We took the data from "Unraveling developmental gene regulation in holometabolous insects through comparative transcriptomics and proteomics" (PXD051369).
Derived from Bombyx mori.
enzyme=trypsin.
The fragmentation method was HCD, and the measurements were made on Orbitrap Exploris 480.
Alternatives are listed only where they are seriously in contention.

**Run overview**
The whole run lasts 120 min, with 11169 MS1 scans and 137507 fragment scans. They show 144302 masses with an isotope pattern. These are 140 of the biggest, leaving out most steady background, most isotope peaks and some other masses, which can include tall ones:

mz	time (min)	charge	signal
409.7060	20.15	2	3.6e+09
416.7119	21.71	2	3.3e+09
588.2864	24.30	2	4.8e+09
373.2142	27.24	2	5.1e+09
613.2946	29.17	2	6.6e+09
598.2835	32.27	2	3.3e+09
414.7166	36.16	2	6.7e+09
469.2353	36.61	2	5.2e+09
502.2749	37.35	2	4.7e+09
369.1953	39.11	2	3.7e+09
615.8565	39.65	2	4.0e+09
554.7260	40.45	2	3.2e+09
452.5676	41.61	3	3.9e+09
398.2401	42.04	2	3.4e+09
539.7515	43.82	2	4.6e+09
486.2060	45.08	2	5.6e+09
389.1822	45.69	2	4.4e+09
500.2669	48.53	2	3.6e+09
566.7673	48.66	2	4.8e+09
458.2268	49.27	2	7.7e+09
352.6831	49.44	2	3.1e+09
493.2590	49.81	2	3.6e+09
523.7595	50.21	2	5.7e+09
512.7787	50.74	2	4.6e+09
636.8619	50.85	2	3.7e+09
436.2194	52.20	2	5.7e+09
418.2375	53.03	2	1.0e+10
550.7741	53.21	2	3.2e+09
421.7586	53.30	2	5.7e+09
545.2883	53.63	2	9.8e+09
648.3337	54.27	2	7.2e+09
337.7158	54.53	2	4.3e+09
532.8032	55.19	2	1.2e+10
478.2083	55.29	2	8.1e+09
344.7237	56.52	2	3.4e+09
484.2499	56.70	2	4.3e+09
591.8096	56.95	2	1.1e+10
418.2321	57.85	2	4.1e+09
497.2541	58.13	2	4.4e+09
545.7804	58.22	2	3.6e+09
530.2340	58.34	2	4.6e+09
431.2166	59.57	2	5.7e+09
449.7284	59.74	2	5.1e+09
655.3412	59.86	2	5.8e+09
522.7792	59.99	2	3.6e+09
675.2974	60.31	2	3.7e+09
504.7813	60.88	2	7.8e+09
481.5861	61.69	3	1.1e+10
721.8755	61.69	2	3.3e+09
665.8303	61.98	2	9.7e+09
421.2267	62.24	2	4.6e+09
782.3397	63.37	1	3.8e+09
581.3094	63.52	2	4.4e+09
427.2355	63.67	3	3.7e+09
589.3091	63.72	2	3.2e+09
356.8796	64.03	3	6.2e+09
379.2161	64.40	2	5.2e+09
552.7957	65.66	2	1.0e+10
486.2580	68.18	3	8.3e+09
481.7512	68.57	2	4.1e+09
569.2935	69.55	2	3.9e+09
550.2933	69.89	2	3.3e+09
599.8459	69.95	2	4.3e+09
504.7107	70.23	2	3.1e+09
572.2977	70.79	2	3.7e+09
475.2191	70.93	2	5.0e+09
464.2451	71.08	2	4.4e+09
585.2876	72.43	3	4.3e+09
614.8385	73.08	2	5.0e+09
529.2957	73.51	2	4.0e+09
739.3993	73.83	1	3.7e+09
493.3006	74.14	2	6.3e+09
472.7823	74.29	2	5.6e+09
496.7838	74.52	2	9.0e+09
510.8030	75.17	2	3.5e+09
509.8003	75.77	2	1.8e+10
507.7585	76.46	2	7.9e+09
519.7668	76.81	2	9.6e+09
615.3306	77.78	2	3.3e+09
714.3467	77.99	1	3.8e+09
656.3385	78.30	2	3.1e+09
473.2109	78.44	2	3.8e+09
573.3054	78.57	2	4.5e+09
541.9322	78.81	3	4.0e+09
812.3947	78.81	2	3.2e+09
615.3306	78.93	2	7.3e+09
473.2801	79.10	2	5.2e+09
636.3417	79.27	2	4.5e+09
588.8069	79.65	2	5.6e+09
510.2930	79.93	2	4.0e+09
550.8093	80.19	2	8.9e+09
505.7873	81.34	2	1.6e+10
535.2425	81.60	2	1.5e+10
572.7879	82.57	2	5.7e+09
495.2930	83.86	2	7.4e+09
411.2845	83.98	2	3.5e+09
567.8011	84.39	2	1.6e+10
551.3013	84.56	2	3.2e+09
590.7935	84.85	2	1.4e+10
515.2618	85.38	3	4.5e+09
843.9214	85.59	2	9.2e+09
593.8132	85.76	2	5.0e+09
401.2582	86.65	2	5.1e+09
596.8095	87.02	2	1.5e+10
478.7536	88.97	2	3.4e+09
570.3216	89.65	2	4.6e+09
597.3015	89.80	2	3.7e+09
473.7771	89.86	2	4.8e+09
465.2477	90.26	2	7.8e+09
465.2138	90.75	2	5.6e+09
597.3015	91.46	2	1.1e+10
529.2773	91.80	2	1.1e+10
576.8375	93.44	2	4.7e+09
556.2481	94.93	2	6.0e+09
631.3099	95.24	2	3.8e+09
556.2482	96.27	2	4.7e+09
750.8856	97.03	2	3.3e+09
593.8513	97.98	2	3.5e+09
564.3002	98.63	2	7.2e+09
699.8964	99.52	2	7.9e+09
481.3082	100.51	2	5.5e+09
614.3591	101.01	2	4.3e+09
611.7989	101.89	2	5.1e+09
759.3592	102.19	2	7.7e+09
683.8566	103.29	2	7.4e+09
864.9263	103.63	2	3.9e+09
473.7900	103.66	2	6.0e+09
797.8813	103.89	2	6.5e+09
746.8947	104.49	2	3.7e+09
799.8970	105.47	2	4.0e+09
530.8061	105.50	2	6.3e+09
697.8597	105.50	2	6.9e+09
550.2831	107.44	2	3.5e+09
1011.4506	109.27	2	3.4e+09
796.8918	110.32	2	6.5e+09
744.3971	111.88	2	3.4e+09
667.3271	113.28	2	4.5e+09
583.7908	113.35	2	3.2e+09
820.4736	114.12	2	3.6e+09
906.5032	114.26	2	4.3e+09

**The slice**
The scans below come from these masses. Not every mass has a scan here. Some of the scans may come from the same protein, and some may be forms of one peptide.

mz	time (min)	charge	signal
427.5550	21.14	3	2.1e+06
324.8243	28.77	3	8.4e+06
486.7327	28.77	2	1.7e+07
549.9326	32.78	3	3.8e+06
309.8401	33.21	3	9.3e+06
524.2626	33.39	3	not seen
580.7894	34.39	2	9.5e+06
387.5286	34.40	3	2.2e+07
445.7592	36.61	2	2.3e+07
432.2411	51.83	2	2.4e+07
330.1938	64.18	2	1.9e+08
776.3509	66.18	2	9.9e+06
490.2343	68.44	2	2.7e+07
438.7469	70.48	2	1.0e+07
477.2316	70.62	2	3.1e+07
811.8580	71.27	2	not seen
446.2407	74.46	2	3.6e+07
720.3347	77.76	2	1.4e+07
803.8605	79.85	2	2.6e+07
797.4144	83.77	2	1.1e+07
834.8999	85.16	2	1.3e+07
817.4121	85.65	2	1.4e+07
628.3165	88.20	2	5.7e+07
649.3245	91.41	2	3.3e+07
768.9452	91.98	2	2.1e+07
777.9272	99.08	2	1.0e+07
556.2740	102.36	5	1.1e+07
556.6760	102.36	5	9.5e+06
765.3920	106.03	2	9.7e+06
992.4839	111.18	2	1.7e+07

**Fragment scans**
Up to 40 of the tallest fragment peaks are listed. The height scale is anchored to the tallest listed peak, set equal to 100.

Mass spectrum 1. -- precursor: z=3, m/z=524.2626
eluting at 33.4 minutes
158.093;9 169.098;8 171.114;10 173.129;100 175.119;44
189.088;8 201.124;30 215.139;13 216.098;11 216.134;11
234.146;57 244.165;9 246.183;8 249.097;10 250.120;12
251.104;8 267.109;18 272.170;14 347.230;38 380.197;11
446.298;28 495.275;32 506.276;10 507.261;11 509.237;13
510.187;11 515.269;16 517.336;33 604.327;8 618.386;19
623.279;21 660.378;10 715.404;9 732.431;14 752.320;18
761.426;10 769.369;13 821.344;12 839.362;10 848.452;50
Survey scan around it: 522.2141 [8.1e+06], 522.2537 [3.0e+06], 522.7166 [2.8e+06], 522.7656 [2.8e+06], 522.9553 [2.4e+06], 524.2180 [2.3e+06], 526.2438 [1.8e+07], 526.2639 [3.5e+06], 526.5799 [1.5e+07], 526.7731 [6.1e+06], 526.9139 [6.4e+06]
Peak annotations:
- a2, 215.14
- y2-H2O, 216.13
- y2, 234.15
- y3, 347.23
- b3, 380.20
- y4, 446.30
- b4, 509.24
- y5, 517.34
- y6, 618.39
- b5, 623.28
- y7-NH3, 715.40
- y7, 732.43
- b6, 752.32
- b7-H2O, 821.34
- b7, 839.36
Best candidate: IEHENESNTAVLSK
Posterior probability: 99%

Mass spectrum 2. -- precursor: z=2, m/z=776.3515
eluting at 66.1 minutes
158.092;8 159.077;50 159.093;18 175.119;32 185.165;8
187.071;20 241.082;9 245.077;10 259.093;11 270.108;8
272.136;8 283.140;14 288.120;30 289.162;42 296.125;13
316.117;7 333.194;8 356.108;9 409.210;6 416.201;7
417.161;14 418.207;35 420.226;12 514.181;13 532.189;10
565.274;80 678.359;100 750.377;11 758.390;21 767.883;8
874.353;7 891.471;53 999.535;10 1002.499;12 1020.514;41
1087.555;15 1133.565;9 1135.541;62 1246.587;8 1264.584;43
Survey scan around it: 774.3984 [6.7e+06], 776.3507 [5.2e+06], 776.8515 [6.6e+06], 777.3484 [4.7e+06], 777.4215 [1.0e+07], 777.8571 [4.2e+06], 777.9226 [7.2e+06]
Peak annotations:
- y1-NH3, 158.09
- b2, 159.08
- y1, 175.12
- internal-GE, 187.07
- internal-EE-H2O, 241.08
- internal-ED, 245.08
- internal-EE, 259.09
- b3-H2O, 270.11
- y2-NH3, 272.14
- b3, 288.12
- y2, 289.16
- internal-GEE, 316.12
- b4, 417.16
- y3, 418.21
- b5-H2O, 514.18
- b5, 532.19
- y4, 565.27
- y5, 678.36
- y7, 891.47
- y8-H2O, 1002.50
- y8, 1020.51
- y9, 1135.54
- y10, 1264.58
Best candidate: TGEEDENVLFENR
Posterior probability: 99%

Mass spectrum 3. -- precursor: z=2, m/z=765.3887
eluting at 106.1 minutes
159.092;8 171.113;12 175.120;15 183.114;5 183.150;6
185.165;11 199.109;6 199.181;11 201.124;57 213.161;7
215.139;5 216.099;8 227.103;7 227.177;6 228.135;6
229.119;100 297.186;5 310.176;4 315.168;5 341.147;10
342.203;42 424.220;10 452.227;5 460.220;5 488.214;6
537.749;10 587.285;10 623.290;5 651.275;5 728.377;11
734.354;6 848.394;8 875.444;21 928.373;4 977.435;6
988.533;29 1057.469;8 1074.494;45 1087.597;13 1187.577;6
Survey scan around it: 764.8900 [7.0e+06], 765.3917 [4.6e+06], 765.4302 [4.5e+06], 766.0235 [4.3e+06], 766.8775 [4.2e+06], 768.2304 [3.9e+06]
Peak annotations:
- internal-PE-CO, 199.11
- internal-LL-CO, 199.18
- a2, 201.12
- internal-PE, 227.10
- internal-LL, 227.18
- b2, 229.12
- y2, 310.18
- internal-PEN, 341.15
- b3, 342.20
- y3, 424.22
- internal-PENF, 488.21
- y8++, 537.75
- y4, 587.29
- internal-PENFY, 651.28
- y5, 734.35
- y6, 848.39
- y7, 977.44
- y8-NH3, 1057.47
- y8, 1074.49
- y9, 1187.58
Best candidate: DLLLPENFYNYK isolated at M+1
Posterior probability: 99%

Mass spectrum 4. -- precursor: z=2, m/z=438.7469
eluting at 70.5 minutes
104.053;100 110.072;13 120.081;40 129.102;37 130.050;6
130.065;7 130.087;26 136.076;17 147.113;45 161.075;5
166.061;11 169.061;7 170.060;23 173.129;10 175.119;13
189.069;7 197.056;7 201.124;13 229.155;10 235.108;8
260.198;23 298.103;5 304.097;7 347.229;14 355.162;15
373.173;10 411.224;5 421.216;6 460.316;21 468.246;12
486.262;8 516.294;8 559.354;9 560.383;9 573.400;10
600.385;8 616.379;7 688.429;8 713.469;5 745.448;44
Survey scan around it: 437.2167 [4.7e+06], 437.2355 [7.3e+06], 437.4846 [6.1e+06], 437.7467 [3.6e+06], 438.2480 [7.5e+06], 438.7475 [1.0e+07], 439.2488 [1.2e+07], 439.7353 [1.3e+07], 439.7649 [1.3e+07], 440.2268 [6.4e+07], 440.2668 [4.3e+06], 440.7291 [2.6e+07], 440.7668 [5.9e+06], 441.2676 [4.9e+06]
Peak annotations:
- imm(M), 104.05
- y1-H2O, 129.10
- y1-NH3, 130.09
- y1, 147.11
- a2, 161.08
- internal-IS-CO, 173.13
- b2, 189.07
- internal-IS, 201.12
- y2, 260.20
- b3, 304.10
- internal-GDIS, 373.17
- y4, 460.32
- y5, 573.40
- y6, 688.43
- y7, 745.45
Best candidate: MGDISLIK
Posterior probability: 99%

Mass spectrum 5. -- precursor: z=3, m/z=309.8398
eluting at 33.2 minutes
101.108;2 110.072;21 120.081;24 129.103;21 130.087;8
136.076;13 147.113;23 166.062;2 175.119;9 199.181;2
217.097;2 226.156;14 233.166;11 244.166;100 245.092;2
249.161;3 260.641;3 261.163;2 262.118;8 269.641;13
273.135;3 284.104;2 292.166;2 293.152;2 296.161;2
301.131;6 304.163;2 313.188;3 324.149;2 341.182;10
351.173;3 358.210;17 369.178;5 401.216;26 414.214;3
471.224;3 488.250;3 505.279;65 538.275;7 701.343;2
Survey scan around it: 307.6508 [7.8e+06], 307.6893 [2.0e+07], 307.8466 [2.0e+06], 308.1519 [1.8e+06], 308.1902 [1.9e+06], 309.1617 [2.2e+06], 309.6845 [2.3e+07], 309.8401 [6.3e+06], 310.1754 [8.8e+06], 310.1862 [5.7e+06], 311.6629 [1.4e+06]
Peak annotations:
- imm(H), 110.07
- imm(Y), 136.08
- y1, 175.12
- a2, 199.18
- y4++, 269.64
- y2, 304.16
- y5++, 351.17
- y3, 401.22
- internal-LYH, 414.21
- y4, 538.28
- y5, 701.34
Best candidate: ILYHPER
Posterior probability: 99%

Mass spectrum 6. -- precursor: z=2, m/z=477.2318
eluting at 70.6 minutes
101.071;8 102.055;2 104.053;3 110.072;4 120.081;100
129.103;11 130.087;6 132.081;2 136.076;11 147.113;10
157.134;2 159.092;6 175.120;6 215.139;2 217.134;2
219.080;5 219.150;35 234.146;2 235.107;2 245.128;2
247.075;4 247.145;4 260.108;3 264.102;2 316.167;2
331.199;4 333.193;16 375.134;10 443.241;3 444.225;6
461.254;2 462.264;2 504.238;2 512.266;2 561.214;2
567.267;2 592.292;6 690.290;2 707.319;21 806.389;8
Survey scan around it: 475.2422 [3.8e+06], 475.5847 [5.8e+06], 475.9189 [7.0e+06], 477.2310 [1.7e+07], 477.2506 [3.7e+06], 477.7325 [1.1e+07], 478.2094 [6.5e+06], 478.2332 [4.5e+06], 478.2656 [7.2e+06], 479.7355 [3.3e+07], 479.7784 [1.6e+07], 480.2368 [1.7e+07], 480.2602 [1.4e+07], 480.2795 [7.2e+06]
Peak annotations:
- imm(Q), 101.07
- imm(M), 104.05
- imm(F), 120.08
- y1-H2O, 129.10
- y1-NH3, 130.09
- y1, 147.11
- imm(W), 159.09
- internal-DM-CO, 219.08
- a2, 219.15
- internal-DM, 247.08
- b2, 247.15
- internal-MQ, 260.11
- y2-NH3, 316.17
- y2, 333.19
- internal-DMQ, 375.13
- y3-H2O, 443.24
- y3-NH3, 444.23
- y3, 461.25
- internal-DMQW, 561.21
- y4, 592.29
- y5-NH3, 690.29
- y5, 707.32
- y6, 806.39
Best candidate: FVDMQWK
Posterior probability: 99%

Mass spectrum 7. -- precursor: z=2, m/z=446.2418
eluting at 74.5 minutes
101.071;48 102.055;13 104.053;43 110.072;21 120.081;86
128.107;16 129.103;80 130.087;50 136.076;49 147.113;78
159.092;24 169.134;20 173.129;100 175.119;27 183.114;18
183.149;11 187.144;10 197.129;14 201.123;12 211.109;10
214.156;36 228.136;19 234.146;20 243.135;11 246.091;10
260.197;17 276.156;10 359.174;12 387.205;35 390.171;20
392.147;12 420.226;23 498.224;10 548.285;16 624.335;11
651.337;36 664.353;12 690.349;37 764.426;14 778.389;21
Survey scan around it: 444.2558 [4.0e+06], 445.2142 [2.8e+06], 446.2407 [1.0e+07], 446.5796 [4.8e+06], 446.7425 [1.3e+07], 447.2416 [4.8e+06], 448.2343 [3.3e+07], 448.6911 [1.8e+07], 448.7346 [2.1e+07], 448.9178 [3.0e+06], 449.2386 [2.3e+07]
Peak annotations:
- imm(M), 104.05
- y1-H2O, 129.10
- y1-NH3, 130.09
- y1, 147.11
- imm(W), 159.09
- b2-NH3, 211.11
- b2, 228.14
- y2, 234.15
- b3, 359.17
- internal-LWS, 387.21
- y3, 420.23
- y5, 664.35
- y6, 778.39
Best candidate: LNMLWSK
Posterior probability: 99%

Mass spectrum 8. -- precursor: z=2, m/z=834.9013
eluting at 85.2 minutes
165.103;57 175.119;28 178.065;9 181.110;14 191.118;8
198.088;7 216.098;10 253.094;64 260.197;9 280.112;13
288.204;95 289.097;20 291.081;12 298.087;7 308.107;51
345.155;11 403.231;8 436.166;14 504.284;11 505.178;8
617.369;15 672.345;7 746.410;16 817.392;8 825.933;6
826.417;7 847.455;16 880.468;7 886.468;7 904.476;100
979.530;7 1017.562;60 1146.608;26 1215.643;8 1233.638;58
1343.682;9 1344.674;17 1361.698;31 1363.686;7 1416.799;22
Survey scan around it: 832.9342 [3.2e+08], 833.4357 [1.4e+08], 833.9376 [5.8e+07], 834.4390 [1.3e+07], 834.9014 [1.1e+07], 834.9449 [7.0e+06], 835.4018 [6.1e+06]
Peak annotations:
- y1, 175.12
- internal-QS-H2O, 198.09
- internal-QS, 216.10
- a2, 280.11
- y2, 288.20
- internal-C[Carbamidomethyl]Q, 289.10
- b2, 308.11
- y3, 403.23
- b3, 436.17
- y4, 504.28
- y5, 617.37
- y12-H2O++, 672.35
- y6, 746.41
- y7, 847.46
- y8-H2O, 886.47
- y8, 904.48
- y9, 1017.56
- y10, 1146.61
- y11, 1233.64
- y12-H2O, 1343.68
- y12-NH3, 1344.67
- y12, 1361.70
Best candidate: FC[Carbamidomethyl]QSELGTELTDIR
Posterior probability: 99%

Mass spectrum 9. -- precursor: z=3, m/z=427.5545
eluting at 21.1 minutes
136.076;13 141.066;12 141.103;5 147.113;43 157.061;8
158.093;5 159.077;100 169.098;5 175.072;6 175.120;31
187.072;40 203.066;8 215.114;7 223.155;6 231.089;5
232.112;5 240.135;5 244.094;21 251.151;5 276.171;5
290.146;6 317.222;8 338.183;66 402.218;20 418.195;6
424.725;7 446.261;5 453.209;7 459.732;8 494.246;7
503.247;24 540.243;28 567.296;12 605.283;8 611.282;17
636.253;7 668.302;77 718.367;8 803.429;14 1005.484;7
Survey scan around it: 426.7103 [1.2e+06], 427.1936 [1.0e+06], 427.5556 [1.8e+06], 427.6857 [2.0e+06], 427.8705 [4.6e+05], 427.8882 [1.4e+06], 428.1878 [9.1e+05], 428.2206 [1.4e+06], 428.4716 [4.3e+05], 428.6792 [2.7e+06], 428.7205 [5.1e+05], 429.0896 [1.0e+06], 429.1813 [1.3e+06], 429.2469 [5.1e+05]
Peak annotations:
- y1, 147.11
- b2, 276.17
- y3, 317.22
- y8++, 402.22
- y4, 446.26
- y9++, 459.73
- y10-H2O++, 494.25
- y10++, 503.25
- y11++, 567.30
- y8, 803.43
- y10, 1005.48
Best candidate: FKSDGGDKEGLK
Posterior probability: 99%
Probably mixed in: DAGASDYR, 2+, precursor 427.69. Ions: y1 175.12, b2 187.07, b3 244.09, y2 338.18, y3 453.21, y4 540.24, y5 611.28, y6 668.30

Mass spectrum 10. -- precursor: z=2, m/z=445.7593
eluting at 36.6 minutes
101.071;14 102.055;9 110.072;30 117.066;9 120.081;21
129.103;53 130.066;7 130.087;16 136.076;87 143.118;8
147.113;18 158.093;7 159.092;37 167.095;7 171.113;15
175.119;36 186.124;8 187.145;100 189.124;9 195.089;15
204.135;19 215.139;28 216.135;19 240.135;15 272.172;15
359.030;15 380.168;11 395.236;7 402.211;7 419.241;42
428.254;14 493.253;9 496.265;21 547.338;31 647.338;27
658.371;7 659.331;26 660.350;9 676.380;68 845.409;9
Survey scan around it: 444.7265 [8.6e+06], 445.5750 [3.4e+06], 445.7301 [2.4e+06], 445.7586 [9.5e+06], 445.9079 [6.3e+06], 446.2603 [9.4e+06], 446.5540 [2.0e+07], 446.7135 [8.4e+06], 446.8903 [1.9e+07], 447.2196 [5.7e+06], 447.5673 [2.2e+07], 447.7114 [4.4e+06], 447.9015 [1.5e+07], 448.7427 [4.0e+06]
Peak annotations:
- imm(E), 102.06
- imm(F), 120.08
- y1-NH3, 158.09
- y1, 175.12
- a2, 187.15
- b2, 215.14
- y6++, 395.24
- y3-NH3, 402.21
- y3, 419.24
- y4, 547.34
- y5-H2O, 658.37
- y5, 676.38
Best candidate: TLEKPFR
Posterior probability: 99%
Probably mixed in: GHANIWYSHPR, 3+, precursor 446.56. Ions: b2 195.09, y2 272.17, b4 380.17, b5 493.25, y4 496.27, y5 659.33, y6 845.41

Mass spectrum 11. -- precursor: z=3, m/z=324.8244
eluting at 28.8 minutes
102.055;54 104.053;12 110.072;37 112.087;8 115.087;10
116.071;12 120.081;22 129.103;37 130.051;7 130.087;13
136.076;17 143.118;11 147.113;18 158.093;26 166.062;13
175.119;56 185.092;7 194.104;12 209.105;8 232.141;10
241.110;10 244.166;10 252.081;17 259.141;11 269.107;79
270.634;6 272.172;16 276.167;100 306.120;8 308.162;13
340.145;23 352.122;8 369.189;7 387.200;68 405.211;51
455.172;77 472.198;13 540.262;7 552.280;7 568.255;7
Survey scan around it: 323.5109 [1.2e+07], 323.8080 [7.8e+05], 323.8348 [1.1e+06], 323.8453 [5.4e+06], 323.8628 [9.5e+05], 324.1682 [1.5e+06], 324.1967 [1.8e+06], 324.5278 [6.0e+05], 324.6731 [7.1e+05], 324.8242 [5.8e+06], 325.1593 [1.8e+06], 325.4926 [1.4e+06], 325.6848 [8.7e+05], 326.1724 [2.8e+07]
Peak annotations:
- imm(E), 102.06
- imm(M), 104.05
- imm(H), 110.07
- imm(R-NH3), 112.09
- y1-NH3, 158.09
- y1, 175.12
- y3-H2O++, 194.10
- internal-HA, 209.11
- a2, 241.11
- y2-NH3, 259.14
- b2, 269.11
- y2, 276.17
- y5-H2O++, 308.16
- b3, 340.15
- y3-H2O, 387.20
- y3, 405.21
- b4, 455.17
- a5, 540.26
- b5, 568.26
Best candidate: MHADIETR
Posterior probability: 99%

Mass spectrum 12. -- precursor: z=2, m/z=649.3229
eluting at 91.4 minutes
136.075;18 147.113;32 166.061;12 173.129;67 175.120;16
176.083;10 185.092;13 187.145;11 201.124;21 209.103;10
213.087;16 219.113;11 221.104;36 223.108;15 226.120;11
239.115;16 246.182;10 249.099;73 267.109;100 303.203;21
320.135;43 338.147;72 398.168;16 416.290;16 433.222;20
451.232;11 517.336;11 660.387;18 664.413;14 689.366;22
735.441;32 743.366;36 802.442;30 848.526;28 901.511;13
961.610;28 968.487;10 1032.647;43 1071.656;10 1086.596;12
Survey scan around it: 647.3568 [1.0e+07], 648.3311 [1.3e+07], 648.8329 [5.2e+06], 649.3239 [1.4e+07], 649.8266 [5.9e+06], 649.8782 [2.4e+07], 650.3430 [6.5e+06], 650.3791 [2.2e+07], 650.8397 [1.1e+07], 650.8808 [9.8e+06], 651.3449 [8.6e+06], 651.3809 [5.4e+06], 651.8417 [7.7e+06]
Peak annotations:
- y1, 147.11
- a2, 173.13
- b2, 201.12
- y8, 968.49
Best candidate: SIELFNEFGNK
Posterior probability: 90%
Probably mixed in: EHALLAFTLGVK, 2+, precursor 649.88. Ions: y2 246.18, b2 267.11, y3 303.20, b3 338.15, y4 416.29, b4 451.23, y5 517.34, y7 735.44, y8 848.53, y9 961.61, y10 1032.65

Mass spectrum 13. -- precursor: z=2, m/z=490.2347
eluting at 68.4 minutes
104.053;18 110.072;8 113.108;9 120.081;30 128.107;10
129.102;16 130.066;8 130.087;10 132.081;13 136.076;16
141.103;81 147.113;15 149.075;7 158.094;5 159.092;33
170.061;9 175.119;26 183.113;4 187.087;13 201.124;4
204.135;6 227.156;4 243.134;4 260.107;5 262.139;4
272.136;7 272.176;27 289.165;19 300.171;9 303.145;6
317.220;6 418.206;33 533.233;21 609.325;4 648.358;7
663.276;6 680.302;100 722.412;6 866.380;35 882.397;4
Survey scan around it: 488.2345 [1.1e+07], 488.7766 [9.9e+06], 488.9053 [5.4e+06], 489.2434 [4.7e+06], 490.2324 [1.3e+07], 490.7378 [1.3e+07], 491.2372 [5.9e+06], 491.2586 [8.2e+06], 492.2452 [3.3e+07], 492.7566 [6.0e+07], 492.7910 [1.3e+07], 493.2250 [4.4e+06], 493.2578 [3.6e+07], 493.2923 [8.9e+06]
Peak annotations:
- imm(F), 120.08
- y1-NH3, 158.09
- imm(W), 159.09
- y1, 175.12
- y2-NH3, 272.14
- a2, 272.18
- y2, 289.17
- b2, 300.17
- y3, 418.21
- y4, 533.23
- y5-NH3, 663.28
- y5, 680.30
- y6, 866.38
Best candidate: IWFDENR
Posterior probability: 99%

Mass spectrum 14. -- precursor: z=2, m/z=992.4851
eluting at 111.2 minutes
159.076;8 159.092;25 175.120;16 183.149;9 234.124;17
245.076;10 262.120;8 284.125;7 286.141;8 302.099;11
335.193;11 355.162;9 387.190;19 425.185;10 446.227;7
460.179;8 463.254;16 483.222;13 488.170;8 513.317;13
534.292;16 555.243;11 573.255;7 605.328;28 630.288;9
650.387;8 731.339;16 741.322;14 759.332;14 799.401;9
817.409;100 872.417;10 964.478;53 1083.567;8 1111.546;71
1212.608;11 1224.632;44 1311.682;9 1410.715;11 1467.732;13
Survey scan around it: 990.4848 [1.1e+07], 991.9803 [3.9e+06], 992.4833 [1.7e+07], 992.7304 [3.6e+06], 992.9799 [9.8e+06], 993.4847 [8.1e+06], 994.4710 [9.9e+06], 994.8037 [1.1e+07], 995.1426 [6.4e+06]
Peak annotations:
- b2, 159.08
- imm(W), 159.09
- internal-DE, 245.08
- internal-PDA, 284.13
- internal-GID, 286.14
- internal-DEG, 302.10
- y3, 335.19
- internal-PDAA, 355.16
- b4, 387.19
- y4-NH3, 446.23
- y4, 463.25
- internal-PDAAQ, 483.22
- y5, 534.29
- b6-H2O, 555.24
- b6, 573.26
- y6, 605.33
- a7, 731.34
- b7-H2O, 741.32
- b7, 759.33
- y8-H2O, 799.40
- y8, 817.41
- b8, 872.42
- y9, 964.48
- y10, 1111.55
- y11, 1224.63
- y12, 1410.72
- y13, 1467.73
Best candidate: TGIDEGWIFFPDAAQSTK isolated at M+1
Posterior probability: 99%

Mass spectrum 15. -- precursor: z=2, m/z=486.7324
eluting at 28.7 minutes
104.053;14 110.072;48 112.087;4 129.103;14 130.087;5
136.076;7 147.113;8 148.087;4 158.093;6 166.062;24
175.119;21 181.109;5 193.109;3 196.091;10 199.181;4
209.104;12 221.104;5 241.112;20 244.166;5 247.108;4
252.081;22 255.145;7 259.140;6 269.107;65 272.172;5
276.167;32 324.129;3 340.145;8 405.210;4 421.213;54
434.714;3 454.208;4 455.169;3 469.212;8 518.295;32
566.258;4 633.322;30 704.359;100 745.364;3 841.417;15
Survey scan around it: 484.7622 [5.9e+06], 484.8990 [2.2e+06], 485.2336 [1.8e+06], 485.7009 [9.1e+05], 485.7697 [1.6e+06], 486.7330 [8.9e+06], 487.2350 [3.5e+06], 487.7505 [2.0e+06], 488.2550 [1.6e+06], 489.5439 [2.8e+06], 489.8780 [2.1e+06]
The same neutral mass as scan 11, in a different charge state and at about the same time. Shared peaks include scan 11's b2, b3, b4, y1, y2 and y3.
Peak annotations:
- imm(M), 104.05
- imm(H), 110.07
- imm(R-NH3), 112.09
- y1-NH3, 158.09
- y1, 175.12
- internal-HA-CO, 181.11
- internal-HA, 209.10
- a2, 241.11
- y2-NH3, 259.14
- b2, 269.11
- y2, 276.17
- internal-HAD, 324.13
- b3, 340.15
- y3, 405.21
- y7++, 421.21
- b4, 455.17
- y4, 518.30
- y5, 633.32
- y6, 704.36
- y7, 841.42
Best candidate: MHADIETR
Posterior probability: 99%

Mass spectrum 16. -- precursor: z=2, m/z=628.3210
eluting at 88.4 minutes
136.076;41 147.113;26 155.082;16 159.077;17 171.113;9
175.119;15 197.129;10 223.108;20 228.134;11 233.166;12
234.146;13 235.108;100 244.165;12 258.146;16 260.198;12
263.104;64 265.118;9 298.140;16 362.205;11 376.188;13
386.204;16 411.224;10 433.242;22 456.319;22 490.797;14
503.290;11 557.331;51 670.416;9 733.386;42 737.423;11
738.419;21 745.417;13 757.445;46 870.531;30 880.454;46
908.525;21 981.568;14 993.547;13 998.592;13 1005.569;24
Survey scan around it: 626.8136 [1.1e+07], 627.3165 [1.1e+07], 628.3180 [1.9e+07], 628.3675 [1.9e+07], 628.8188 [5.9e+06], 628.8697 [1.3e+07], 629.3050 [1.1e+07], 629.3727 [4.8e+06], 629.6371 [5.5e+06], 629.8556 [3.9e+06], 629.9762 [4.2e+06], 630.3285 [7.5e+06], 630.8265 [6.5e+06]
Peak annotations:
- y1, 147.11
- internal-VA, 171.11
- y2, 234.15
- a2, 235.11
- y5-NH3++, 258.15
- b2, 263.10
- y3, 362.21
- b3, 376.19
- internal-VAQS, 386.20
- y4, 433.24
- y7, 733.39
- y8, 880.45
- y9, 993.55
Best candidate: DFLFSNVAQSK
Posterior probability: 99%

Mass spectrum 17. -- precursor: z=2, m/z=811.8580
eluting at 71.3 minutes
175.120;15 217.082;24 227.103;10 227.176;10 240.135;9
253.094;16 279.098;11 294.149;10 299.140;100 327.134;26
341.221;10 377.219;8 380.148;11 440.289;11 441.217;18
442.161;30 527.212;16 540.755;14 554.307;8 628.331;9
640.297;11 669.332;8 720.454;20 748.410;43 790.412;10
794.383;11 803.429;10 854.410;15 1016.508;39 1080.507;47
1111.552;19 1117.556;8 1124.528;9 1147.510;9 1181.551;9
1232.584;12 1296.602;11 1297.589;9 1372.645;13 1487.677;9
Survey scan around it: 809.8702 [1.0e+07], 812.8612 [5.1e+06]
Peak annotations:
- internal-DT, 217.08
- internal-PE, 227.10
- internal-YD, 279.10
- y2, 294.15
- a2, 299.14
- b2, 327.13
- y3-CH4SO, 377.22
- internal-YDT, 380.15
- y3, 441.22
- b3, 442.16
- internal-PEGQD, 527.21
- y9++, 540.76
- y4, 554.31
- internal-PEGQDI, 640.30
- y5, 669.33
- y7-CH4SO, 790.41
- y7, 854.41
- y9-CH4SO, 1016.51
- y9, 1080.51
- y10-CH4SO, 1117.56
- y10, 1181.55
- y11-CH4SO, 1232.58
Best candidate: YYDTPEGQDIFM[Oxidation]K
Posterior probability: 99%

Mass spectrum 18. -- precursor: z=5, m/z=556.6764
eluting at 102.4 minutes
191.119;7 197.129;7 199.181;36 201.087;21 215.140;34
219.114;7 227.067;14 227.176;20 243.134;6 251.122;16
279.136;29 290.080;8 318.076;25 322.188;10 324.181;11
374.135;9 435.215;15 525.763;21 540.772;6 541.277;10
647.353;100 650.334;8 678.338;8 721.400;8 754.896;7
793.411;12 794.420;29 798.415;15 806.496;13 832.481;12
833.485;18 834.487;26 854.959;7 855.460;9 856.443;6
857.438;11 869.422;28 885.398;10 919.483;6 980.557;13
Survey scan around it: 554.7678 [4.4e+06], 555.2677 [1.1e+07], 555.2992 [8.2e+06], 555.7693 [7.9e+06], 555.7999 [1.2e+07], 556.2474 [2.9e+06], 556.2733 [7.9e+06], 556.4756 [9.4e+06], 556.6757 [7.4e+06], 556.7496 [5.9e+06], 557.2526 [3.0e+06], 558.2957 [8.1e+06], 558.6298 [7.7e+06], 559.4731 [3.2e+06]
Peak annotations:
- b2, 201.09
- y8-NH3++, 525.76
- y4, 541.28
- y5, 678.34
- y12++, 754.90
- y13++, 798.42
- y14++, 854.96
- y14++ M+1, 855.46
- y15++, 919.48
Best candidate: AEFSGFTAEELSALKEEFLHHQEK isolated at M+2
Posterior probability: 90%

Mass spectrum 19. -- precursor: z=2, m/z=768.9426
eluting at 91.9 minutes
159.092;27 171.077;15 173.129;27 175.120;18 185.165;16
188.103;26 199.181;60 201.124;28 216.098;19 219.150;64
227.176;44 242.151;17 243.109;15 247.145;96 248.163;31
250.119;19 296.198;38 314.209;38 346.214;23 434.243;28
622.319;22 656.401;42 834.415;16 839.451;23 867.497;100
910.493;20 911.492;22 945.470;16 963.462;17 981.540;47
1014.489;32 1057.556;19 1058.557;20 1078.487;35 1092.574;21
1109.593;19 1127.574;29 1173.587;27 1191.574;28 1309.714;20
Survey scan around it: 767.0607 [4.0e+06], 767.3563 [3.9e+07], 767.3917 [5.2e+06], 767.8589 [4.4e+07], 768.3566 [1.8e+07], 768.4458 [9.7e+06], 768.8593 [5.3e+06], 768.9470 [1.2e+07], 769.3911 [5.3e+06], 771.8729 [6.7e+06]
Peak annotations:
- a2, 199.18
- b2, 227.18
- b3-H2O, 296.20
- b3, 314.21
- internal-PNPEAL, 622.32
- y6, 656.40
- y8, 867.50
- y9, 981.54
- y10-NH3, 1092.57
- y10, 1109.59
- y12, 1309.71
Best candidate: LLSLQNPNPEALVK isolated at M+1
Posterior probability: 90%

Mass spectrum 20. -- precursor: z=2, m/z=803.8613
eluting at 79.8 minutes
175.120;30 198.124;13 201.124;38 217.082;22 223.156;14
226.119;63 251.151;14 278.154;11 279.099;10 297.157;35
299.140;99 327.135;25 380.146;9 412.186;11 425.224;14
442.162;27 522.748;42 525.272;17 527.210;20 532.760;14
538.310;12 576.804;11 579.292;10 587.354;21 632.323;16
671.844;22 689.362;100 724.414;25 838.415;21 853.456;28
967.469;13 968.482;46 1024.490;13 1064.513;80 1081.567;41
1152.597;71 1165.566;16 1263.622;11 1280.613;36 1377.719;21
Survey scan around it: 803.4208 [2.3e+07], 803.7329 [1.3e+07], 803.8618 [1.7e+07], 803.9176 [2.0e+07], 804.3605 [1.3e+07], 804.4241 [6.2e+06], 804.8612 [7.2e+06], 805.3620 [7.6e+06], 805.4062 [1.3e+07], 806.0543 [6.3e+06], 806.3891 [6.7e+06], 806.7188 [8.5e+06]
Relative to scan 17, the neutral mass is about 15.99 Da lighter. The peaks in common include that scan's b2 and b3. Moved by the same mass: that scan's y2 to 278.15, y3 to 425.22, y4 to 538.31, y7 to 838.42, y9 to 1064.51.
Peak annotations:
- y2, 278.15
- a2, 299.14
- b2, 327.14
- internal-YDT, 380.15
- internal-PEGQ, 412.19
- y3, 425.22
- b3, 442.16
- internal-PEGQD, 527.21
- y9++, 532.76
- y4, 538.31
- y7, 838.42
- y8, 967.47
- y9, 1064.51
- y10, 1165.57
Best candidate: YYDTPEGQDIFMK
Posterior probability: 99%
Probably mixed in: DLPQALDEHGLIER, 2+, precursor 803.42. Ions: y1 175.12, b5 525.27, y5 587.35, y6 724.41, y7 853.46, y8 968.48, y9 1081.57, y12 1377.72

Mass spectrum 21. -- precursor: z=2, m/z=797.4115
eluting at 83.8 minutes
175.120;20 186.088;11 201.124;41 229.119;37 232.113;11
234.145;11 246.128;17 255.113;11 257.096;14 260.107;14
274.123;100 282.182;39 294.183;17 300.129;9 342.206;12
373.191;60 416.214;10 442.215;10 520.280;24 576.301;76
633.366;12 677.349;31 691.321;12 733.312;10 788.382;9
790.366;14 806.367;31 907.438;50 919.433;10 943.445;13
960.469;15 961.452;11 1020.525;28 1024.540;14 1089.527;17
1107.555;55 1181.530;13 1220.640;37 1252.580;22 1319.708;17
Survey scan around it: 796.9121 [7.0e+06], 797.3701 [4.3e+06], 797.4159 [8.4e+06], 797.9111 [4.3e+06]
Peak annotations:
- internal-LS, 201.12
- internal-C[Carbamidomethyl]V-CO, 232.11
- y2, 234.15
- a2, 246.13
- internal-C[Carbamidomethyl]V, 260.11
- b2, 274.12
- b3, 373.19
- y6, 576.30
- y7, 677.35
- y8-H2O, 788.38
- y9, 907.44
- y10, 1020.53
- y11, 1107.56
- y12, 1220.64
- y13, 1319.71
Best candidate: LC[Carbamidomethyl]VLSLTETPSGTSK isolated at M+1
Posterior probability: 90%

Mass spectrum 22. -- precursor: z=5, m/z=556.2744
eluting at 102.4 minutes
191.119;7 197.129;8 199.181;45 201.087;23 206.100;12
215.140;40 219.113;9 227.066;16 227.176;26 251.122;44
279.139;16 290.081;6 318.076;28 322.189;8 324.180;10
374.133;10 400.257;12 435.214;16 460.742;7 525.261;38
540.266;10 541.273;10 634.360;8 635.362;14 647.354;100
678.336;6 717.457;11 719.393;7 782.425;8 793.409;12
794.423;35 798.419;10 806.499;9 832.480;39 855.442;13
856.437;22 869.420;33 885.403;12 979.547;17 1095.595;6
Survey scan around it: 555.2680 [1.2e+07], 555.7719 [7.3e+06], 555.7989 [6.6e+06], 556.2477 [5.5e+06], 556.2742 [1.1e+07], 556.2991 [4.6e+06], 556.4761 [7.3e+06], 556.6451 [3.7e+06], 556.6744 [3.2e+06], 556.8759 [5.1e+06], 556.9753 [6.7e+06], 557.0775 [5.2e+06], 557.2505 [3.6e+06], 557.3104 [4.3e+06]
Peak annotations:
- b2, 201.09
- y7-H2O++, 460.74
- y8-H2O++, 525.26
- y4, 541.27
- y5, 678.34
- y13++, 798.42
Best candidate: AEFSGFTAEELSALKEEFLHHQEK
Posterior probability: 60%
Other contenders: another sequence or form 40%

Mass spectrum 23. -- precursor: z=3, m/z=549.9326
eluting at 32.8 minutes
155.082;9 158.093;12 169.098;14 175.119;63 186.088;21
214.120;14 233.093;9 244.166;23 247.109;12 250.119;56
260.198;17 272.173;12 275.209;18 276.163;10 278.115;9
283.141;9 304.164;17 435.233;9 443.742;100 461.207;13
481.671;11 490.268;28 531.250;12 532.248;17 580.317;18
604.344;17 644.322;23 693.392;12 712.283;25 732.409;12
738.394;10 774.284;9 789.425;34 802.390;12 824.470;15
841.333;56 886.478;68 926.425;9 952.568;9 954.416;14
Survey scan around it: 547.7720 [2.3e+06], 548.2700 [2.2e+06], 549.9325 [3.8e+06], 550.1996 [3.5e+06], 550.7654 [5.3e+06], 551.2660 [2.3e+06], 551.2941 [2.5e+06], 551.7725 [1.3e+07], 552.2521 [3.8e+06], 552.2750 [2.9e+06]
Peak annotations:
- y2, 275.21
- b6, 774.28
Best candidate: MNHFEDQEQTIKK
Posterior probability: 60%
Other contenders: another sequence or form 40%

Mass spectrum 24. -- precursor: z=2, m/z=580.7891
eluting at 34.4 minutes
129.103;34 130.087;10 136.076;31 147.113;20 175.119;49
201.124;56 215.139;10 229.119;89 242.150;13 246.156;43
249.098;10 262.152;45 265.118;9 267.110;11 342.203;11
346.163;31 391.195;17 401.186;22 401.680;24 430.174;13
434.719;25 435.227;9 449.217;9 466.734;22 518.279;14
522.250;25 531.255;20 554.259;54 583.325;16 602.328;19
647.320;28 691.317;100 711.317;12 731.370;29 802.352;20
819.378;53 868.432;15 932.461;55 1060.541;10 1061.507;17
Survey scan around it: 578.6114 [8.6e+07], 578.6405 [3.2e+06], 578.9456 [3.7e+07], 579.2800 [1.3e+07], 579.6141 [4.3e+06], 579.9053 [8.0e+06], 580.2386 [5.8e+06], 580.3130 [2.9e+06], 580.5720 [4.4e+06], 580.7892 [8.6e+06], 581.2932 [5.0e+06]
Peak annotations:
- imm(Y), 136.08
- y1, 175.12
- a2, 201.12
- b2, 229.12
- internal-LQ, 242.15
- y2, 262.15
- b3, 342.20
- y5++, 346.16
- y3, 391.20
- y6-H2O++, 401.19
- y6-NH3++, 401.68
- internal-HYE, 430.17
- y7++, 466.73
- y8-H2O++, 522.25
- y8++, 531.26
- y4, 554.26
- y5, 691.32
- y6-NH3, 802.35
- y6, 819.38
- y7, 932.46
- y8, 1061.51
Best candidate: VELQHYESR
Posterior probability: 99%

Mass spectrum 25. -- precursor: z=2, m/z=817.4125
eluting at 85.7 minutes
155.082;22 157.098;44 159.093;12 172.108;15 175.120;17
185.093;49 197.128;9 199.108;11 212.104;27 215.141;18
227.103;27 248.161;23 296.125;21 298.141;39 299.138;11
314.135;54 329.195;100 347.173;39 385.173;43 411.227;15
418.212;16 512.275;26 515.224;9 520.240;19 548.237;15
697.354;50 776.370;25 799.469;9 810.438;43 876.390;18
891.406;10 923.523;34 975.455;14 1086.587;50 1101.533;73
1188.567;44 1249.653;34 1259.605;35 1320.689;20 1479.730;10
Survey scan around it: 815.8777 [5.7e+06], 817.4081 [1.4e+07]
Peak annotations:
- a2, 157.10
- b2, 185.09
- internal-PE-CO, 199.11
- internal-PE, 227.10
- y2, 248.16
- b3-H2O, 296.13
- internal-PEA, 298.14
- b3, 314.14
- b4, 385.17
- y3, 411.23
- y4, 512.28
- a5, 520.24
- b5, 548.24
- y6, 697.35
- y7, 810.44
- y8, 923.52
- y9, 1086.59
- y10, 1249.65
- y11, 1320.69
Best candidate: SPEAYYLLGQTYTK
Posterior probability: 99%

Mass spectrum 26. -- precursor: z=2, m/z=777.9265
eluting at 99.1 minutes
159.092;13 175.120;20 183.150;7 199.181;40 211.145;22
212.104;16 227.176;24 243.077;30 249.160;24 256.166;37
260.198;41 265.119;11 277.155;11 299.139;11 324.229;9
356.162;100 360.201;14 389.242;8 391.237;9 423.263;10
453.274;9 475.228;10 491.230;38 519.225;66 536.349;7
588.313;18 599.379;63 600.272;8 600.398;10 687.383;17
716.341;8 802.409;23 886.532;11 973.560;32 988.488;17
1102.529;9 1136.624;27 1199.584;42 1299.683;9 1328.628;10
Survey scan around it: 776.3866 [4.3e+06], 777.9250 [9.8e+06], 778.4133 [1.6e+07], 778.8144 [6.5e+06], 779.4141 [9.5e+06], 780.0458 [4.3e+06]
Peak annotations:
- b3, 256.17
- internal-IPL, 324.23
- y3, 389.24
- internal-PLLE, 453.27
- y5, 599.38
- y8, 886.53
- y9, 973.56
- y10, 1136.62
- y11, 1299.68
Best candidate: AALYYSSSIPLLEK
Posterior probability: 90%

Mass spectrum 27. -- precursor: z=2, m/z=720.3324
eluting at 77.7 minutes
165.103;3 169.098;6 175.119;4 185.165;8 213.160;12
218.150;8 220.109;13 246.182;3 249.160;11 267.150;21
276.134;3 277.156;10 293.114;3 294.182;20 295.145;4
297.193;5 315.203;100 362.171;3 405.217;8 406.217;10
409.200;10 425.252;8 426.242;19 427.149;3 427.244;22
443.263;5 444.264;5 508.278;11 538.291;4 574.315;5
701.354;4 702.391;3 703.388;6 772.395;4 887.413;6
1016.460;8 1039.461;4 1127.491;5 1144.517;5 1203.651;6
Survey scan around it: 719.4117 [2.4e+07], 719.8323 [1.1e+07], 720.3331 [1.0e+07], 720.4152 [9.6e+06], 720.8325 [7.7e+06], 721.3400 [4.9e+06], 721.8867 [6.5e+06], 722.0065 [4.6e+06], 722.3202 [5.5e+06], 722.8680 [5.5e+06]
Peak annotations:
- y2, 246.18
- a2, 267.15
- b2, 295.15
- y4, 538.29
- y5, 701.35
- y6, 772.40
- y7, 887.41
- y8, 1016.46
- y9-NH3, 1127.49
- y9, 1144.52
Best candidate: FFQEDAYEYVK isolated at M+1
Posterior probability: 90%

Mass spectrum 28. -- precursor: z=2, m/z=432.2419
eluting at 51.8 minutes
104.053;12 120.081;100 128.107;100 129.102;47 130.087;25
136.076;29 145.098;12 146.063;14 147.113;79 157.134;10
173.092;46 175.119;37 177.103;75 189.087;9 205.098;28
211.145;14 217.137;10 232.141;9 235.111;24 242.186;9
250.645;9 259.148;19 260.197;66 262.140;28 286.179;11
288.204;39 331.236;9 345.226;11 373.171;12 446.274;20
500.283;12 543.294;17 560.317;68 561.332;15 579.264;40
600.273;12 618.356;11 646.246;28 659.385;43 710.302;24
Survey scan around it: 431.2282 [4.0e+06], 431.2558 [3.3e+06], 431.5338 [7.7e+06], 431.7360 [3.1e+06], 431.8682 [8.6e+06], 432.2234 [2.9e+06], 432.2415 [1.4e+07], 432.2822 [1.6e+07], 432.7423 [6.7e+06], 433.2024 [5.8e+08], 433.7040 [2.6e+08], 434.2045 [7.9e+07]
Peak annotations:
- imm(F), 120.08
- y1, 175.12
- a2, 177.10
- b2, 205.10
- y2, 232.14
- y3, 345.23
- y4, 446.27
- y5-NH3, 543.29
- y5, 560.32
- y6, 659.39
Best candidate: GFVNTIGR
Posterior probability: 99%

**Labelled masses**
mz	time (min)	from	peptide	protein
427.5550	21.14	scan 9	FKSDGGDKEGLK	Alpha-2-macroglobulin receptor-associated protein (A0A8R2AG89)
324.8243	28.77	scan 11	MHADIETR	Alpha-2-macroglobulin receptor-associated protein (A0A8R2AG89)
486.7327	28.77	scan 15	MHADIETR	Alpha-2-macroglobulin receptor-associated protein (A0A8R2AG89)
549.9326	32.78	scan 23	MNHFEDQEQTIKK (uncertain)	Alpha-2-macroglobulin receptor-associated protein (A0A8R2AG89), if the peptide is right
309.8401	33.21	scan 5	ILYHPER	E3 SUMO-protein ligase RanBP2 (A0A8R2M252)
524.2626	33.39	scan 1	IEHENESNTAVLSK	E3 SUMO-protein ligase RanBP2 (A0A8R2M252)
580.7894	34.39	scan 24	VELQHYESR	Alpha-2-macroglobulin receptor-associated protein (A0A8R2AG89)
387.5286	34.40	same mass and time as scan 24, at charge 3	VELQHYESR	Alpha-2-macroglobulin receptor-associated protein (A0A8R2AG89)
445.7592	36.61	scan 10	TLEKPFR	Alpha-2-macroglobulin receptor-associated protein (A0A8R2AG89)
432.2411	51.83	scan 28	GFVNTIGR	NADH dehydrogenase [ubiquinone] 1 alpha subcomplex subunit 11 (A0A8R2M3Z5)
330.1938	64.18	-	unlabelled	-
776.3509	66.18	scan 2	TGEEDENVLFENR	E3 SUMO-protein ligase RanBP2 (A0A8R2M252)
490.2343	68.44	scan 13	IWFDENR	E3 SUMO-protein ligase RanBP2 (A0A8R2M252)
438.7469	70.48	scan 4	MGDISLIK	E3 SUMO-protein ligase RanBP2 (A0A8R2M252)
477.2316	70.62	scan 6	FVDMQWK	E3 SUMO-protein ligase RanBP2 (A0A8R2M252)
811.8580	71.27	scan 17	YYDTPEGQDIFM[Oxidation]K	NADH dehydrogenase [ubiquinone] 1 alpha subcomplex subunit 11 (A0A8R2M3Z5)
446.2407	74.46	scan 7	LNMLWSK	Alpha-2-macroglobulin receptor-associated protein (A0A8R2AG89)
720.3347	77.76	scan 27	FFQEDAYEYVK isolated at M+1	-
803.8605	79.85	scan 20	YYDTPEGQDIFMK	NADH dehydrogenase [ubiquinone] 1 alpha subcomplex subunit 11 (A0A8R2M3Z5)
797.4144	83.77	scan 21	LC[Carbamidomethyl]VLSLTETPSGTSK isolated at M+1	E3 SUMO-protein ligase RanBP2 (A0A8R2M252)
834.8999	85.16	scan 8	FC[Carbamidomethyl]QSELGTELTDIR	E3 SUMO-protein ligase RanBP2 (A0A8R2M252)
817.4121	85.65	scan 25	SPEAYYLLGQTYTK	E3 SUMO-protein ligase RanBP2 (A0A8R2M252)
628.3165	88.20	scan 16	DFLFSNVAQSK	E3 SUMO-protein ligase RanBP2 (A0A8R2M252)
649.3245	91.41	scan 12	SIELFNEFGNK	E3 SUMO-protein ligase RanBP2 (A0A8R2M252)
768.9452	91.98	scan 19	LLSLQNPNPEALVK isolated at M+1	E3 SUMO-protein ligase RanBP2 (A0A8R2M252)
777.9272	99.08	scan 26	AALYYSSSIPLLEK	E3 SUMO-protein ligase RanBP2 (A0A8R2M252)
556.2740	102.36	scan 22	AEFSGFTAEELSALKEEFLHHQEK (uncertain)	Alpha-2-macroglobulin receptor-associated protein (A0A8R2AG89), if the peptide is right
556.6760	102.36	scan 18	AEFSGFTAEELSALKEEFLHHQEK isolated at M+2	Alpha-2-macroglobulin receptor-associated protein (A0A8R2AG89)
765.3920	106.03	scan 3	DLLLPENFYNYK isolated at M+1	E3 SUMO-protein ligase RanBP2 (A0A8R2M252)
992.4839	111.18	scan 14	TGIDEGWIFFPDAAQSTK isolated at M+1	NADH dehydrogenase [ubiquinone] 1 alpha subcomplex subunit 11 (A0A8R2M3Z5)

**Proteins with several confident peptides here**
- Scans 1, 2, 3, 4, 5, 6, 8, 12, 13, 16, 19, 21, 25 and 26: 14 peptides of E3 SUMO-protein ligase RanBP2 (A0A8R2M252). These scans cover residues 139-152, 235-249, 540-553, 603-616, 676-689, 852-858, 1191-1198, 1273-1279, 1518-1530, 1876-1889, 2122-2133, 2347-2357, 2546-2552 and 2613-2623 of its 2878 residues.
- Scans 7, 9, 10, 11, 15, 18 and 24: 6 peptides of Alpha-2-macroglobulin receptor-associated protein (A0A8R2AG89). These scans cover residues 61-67, 107-118, 170-200, 306-314 and 363-370 of its 378 residues. Scans 22 and 23 may belong here too.
- Scans 14, 17, 20 and 28: 3 peptides of NADH dehydrogenase [ubiquinone] 1 alpha subcomplex subunit 11 (A0A8R2M3Z5). These scans cover residues 9-21, 49-56 and 127-144 of its 171 residues.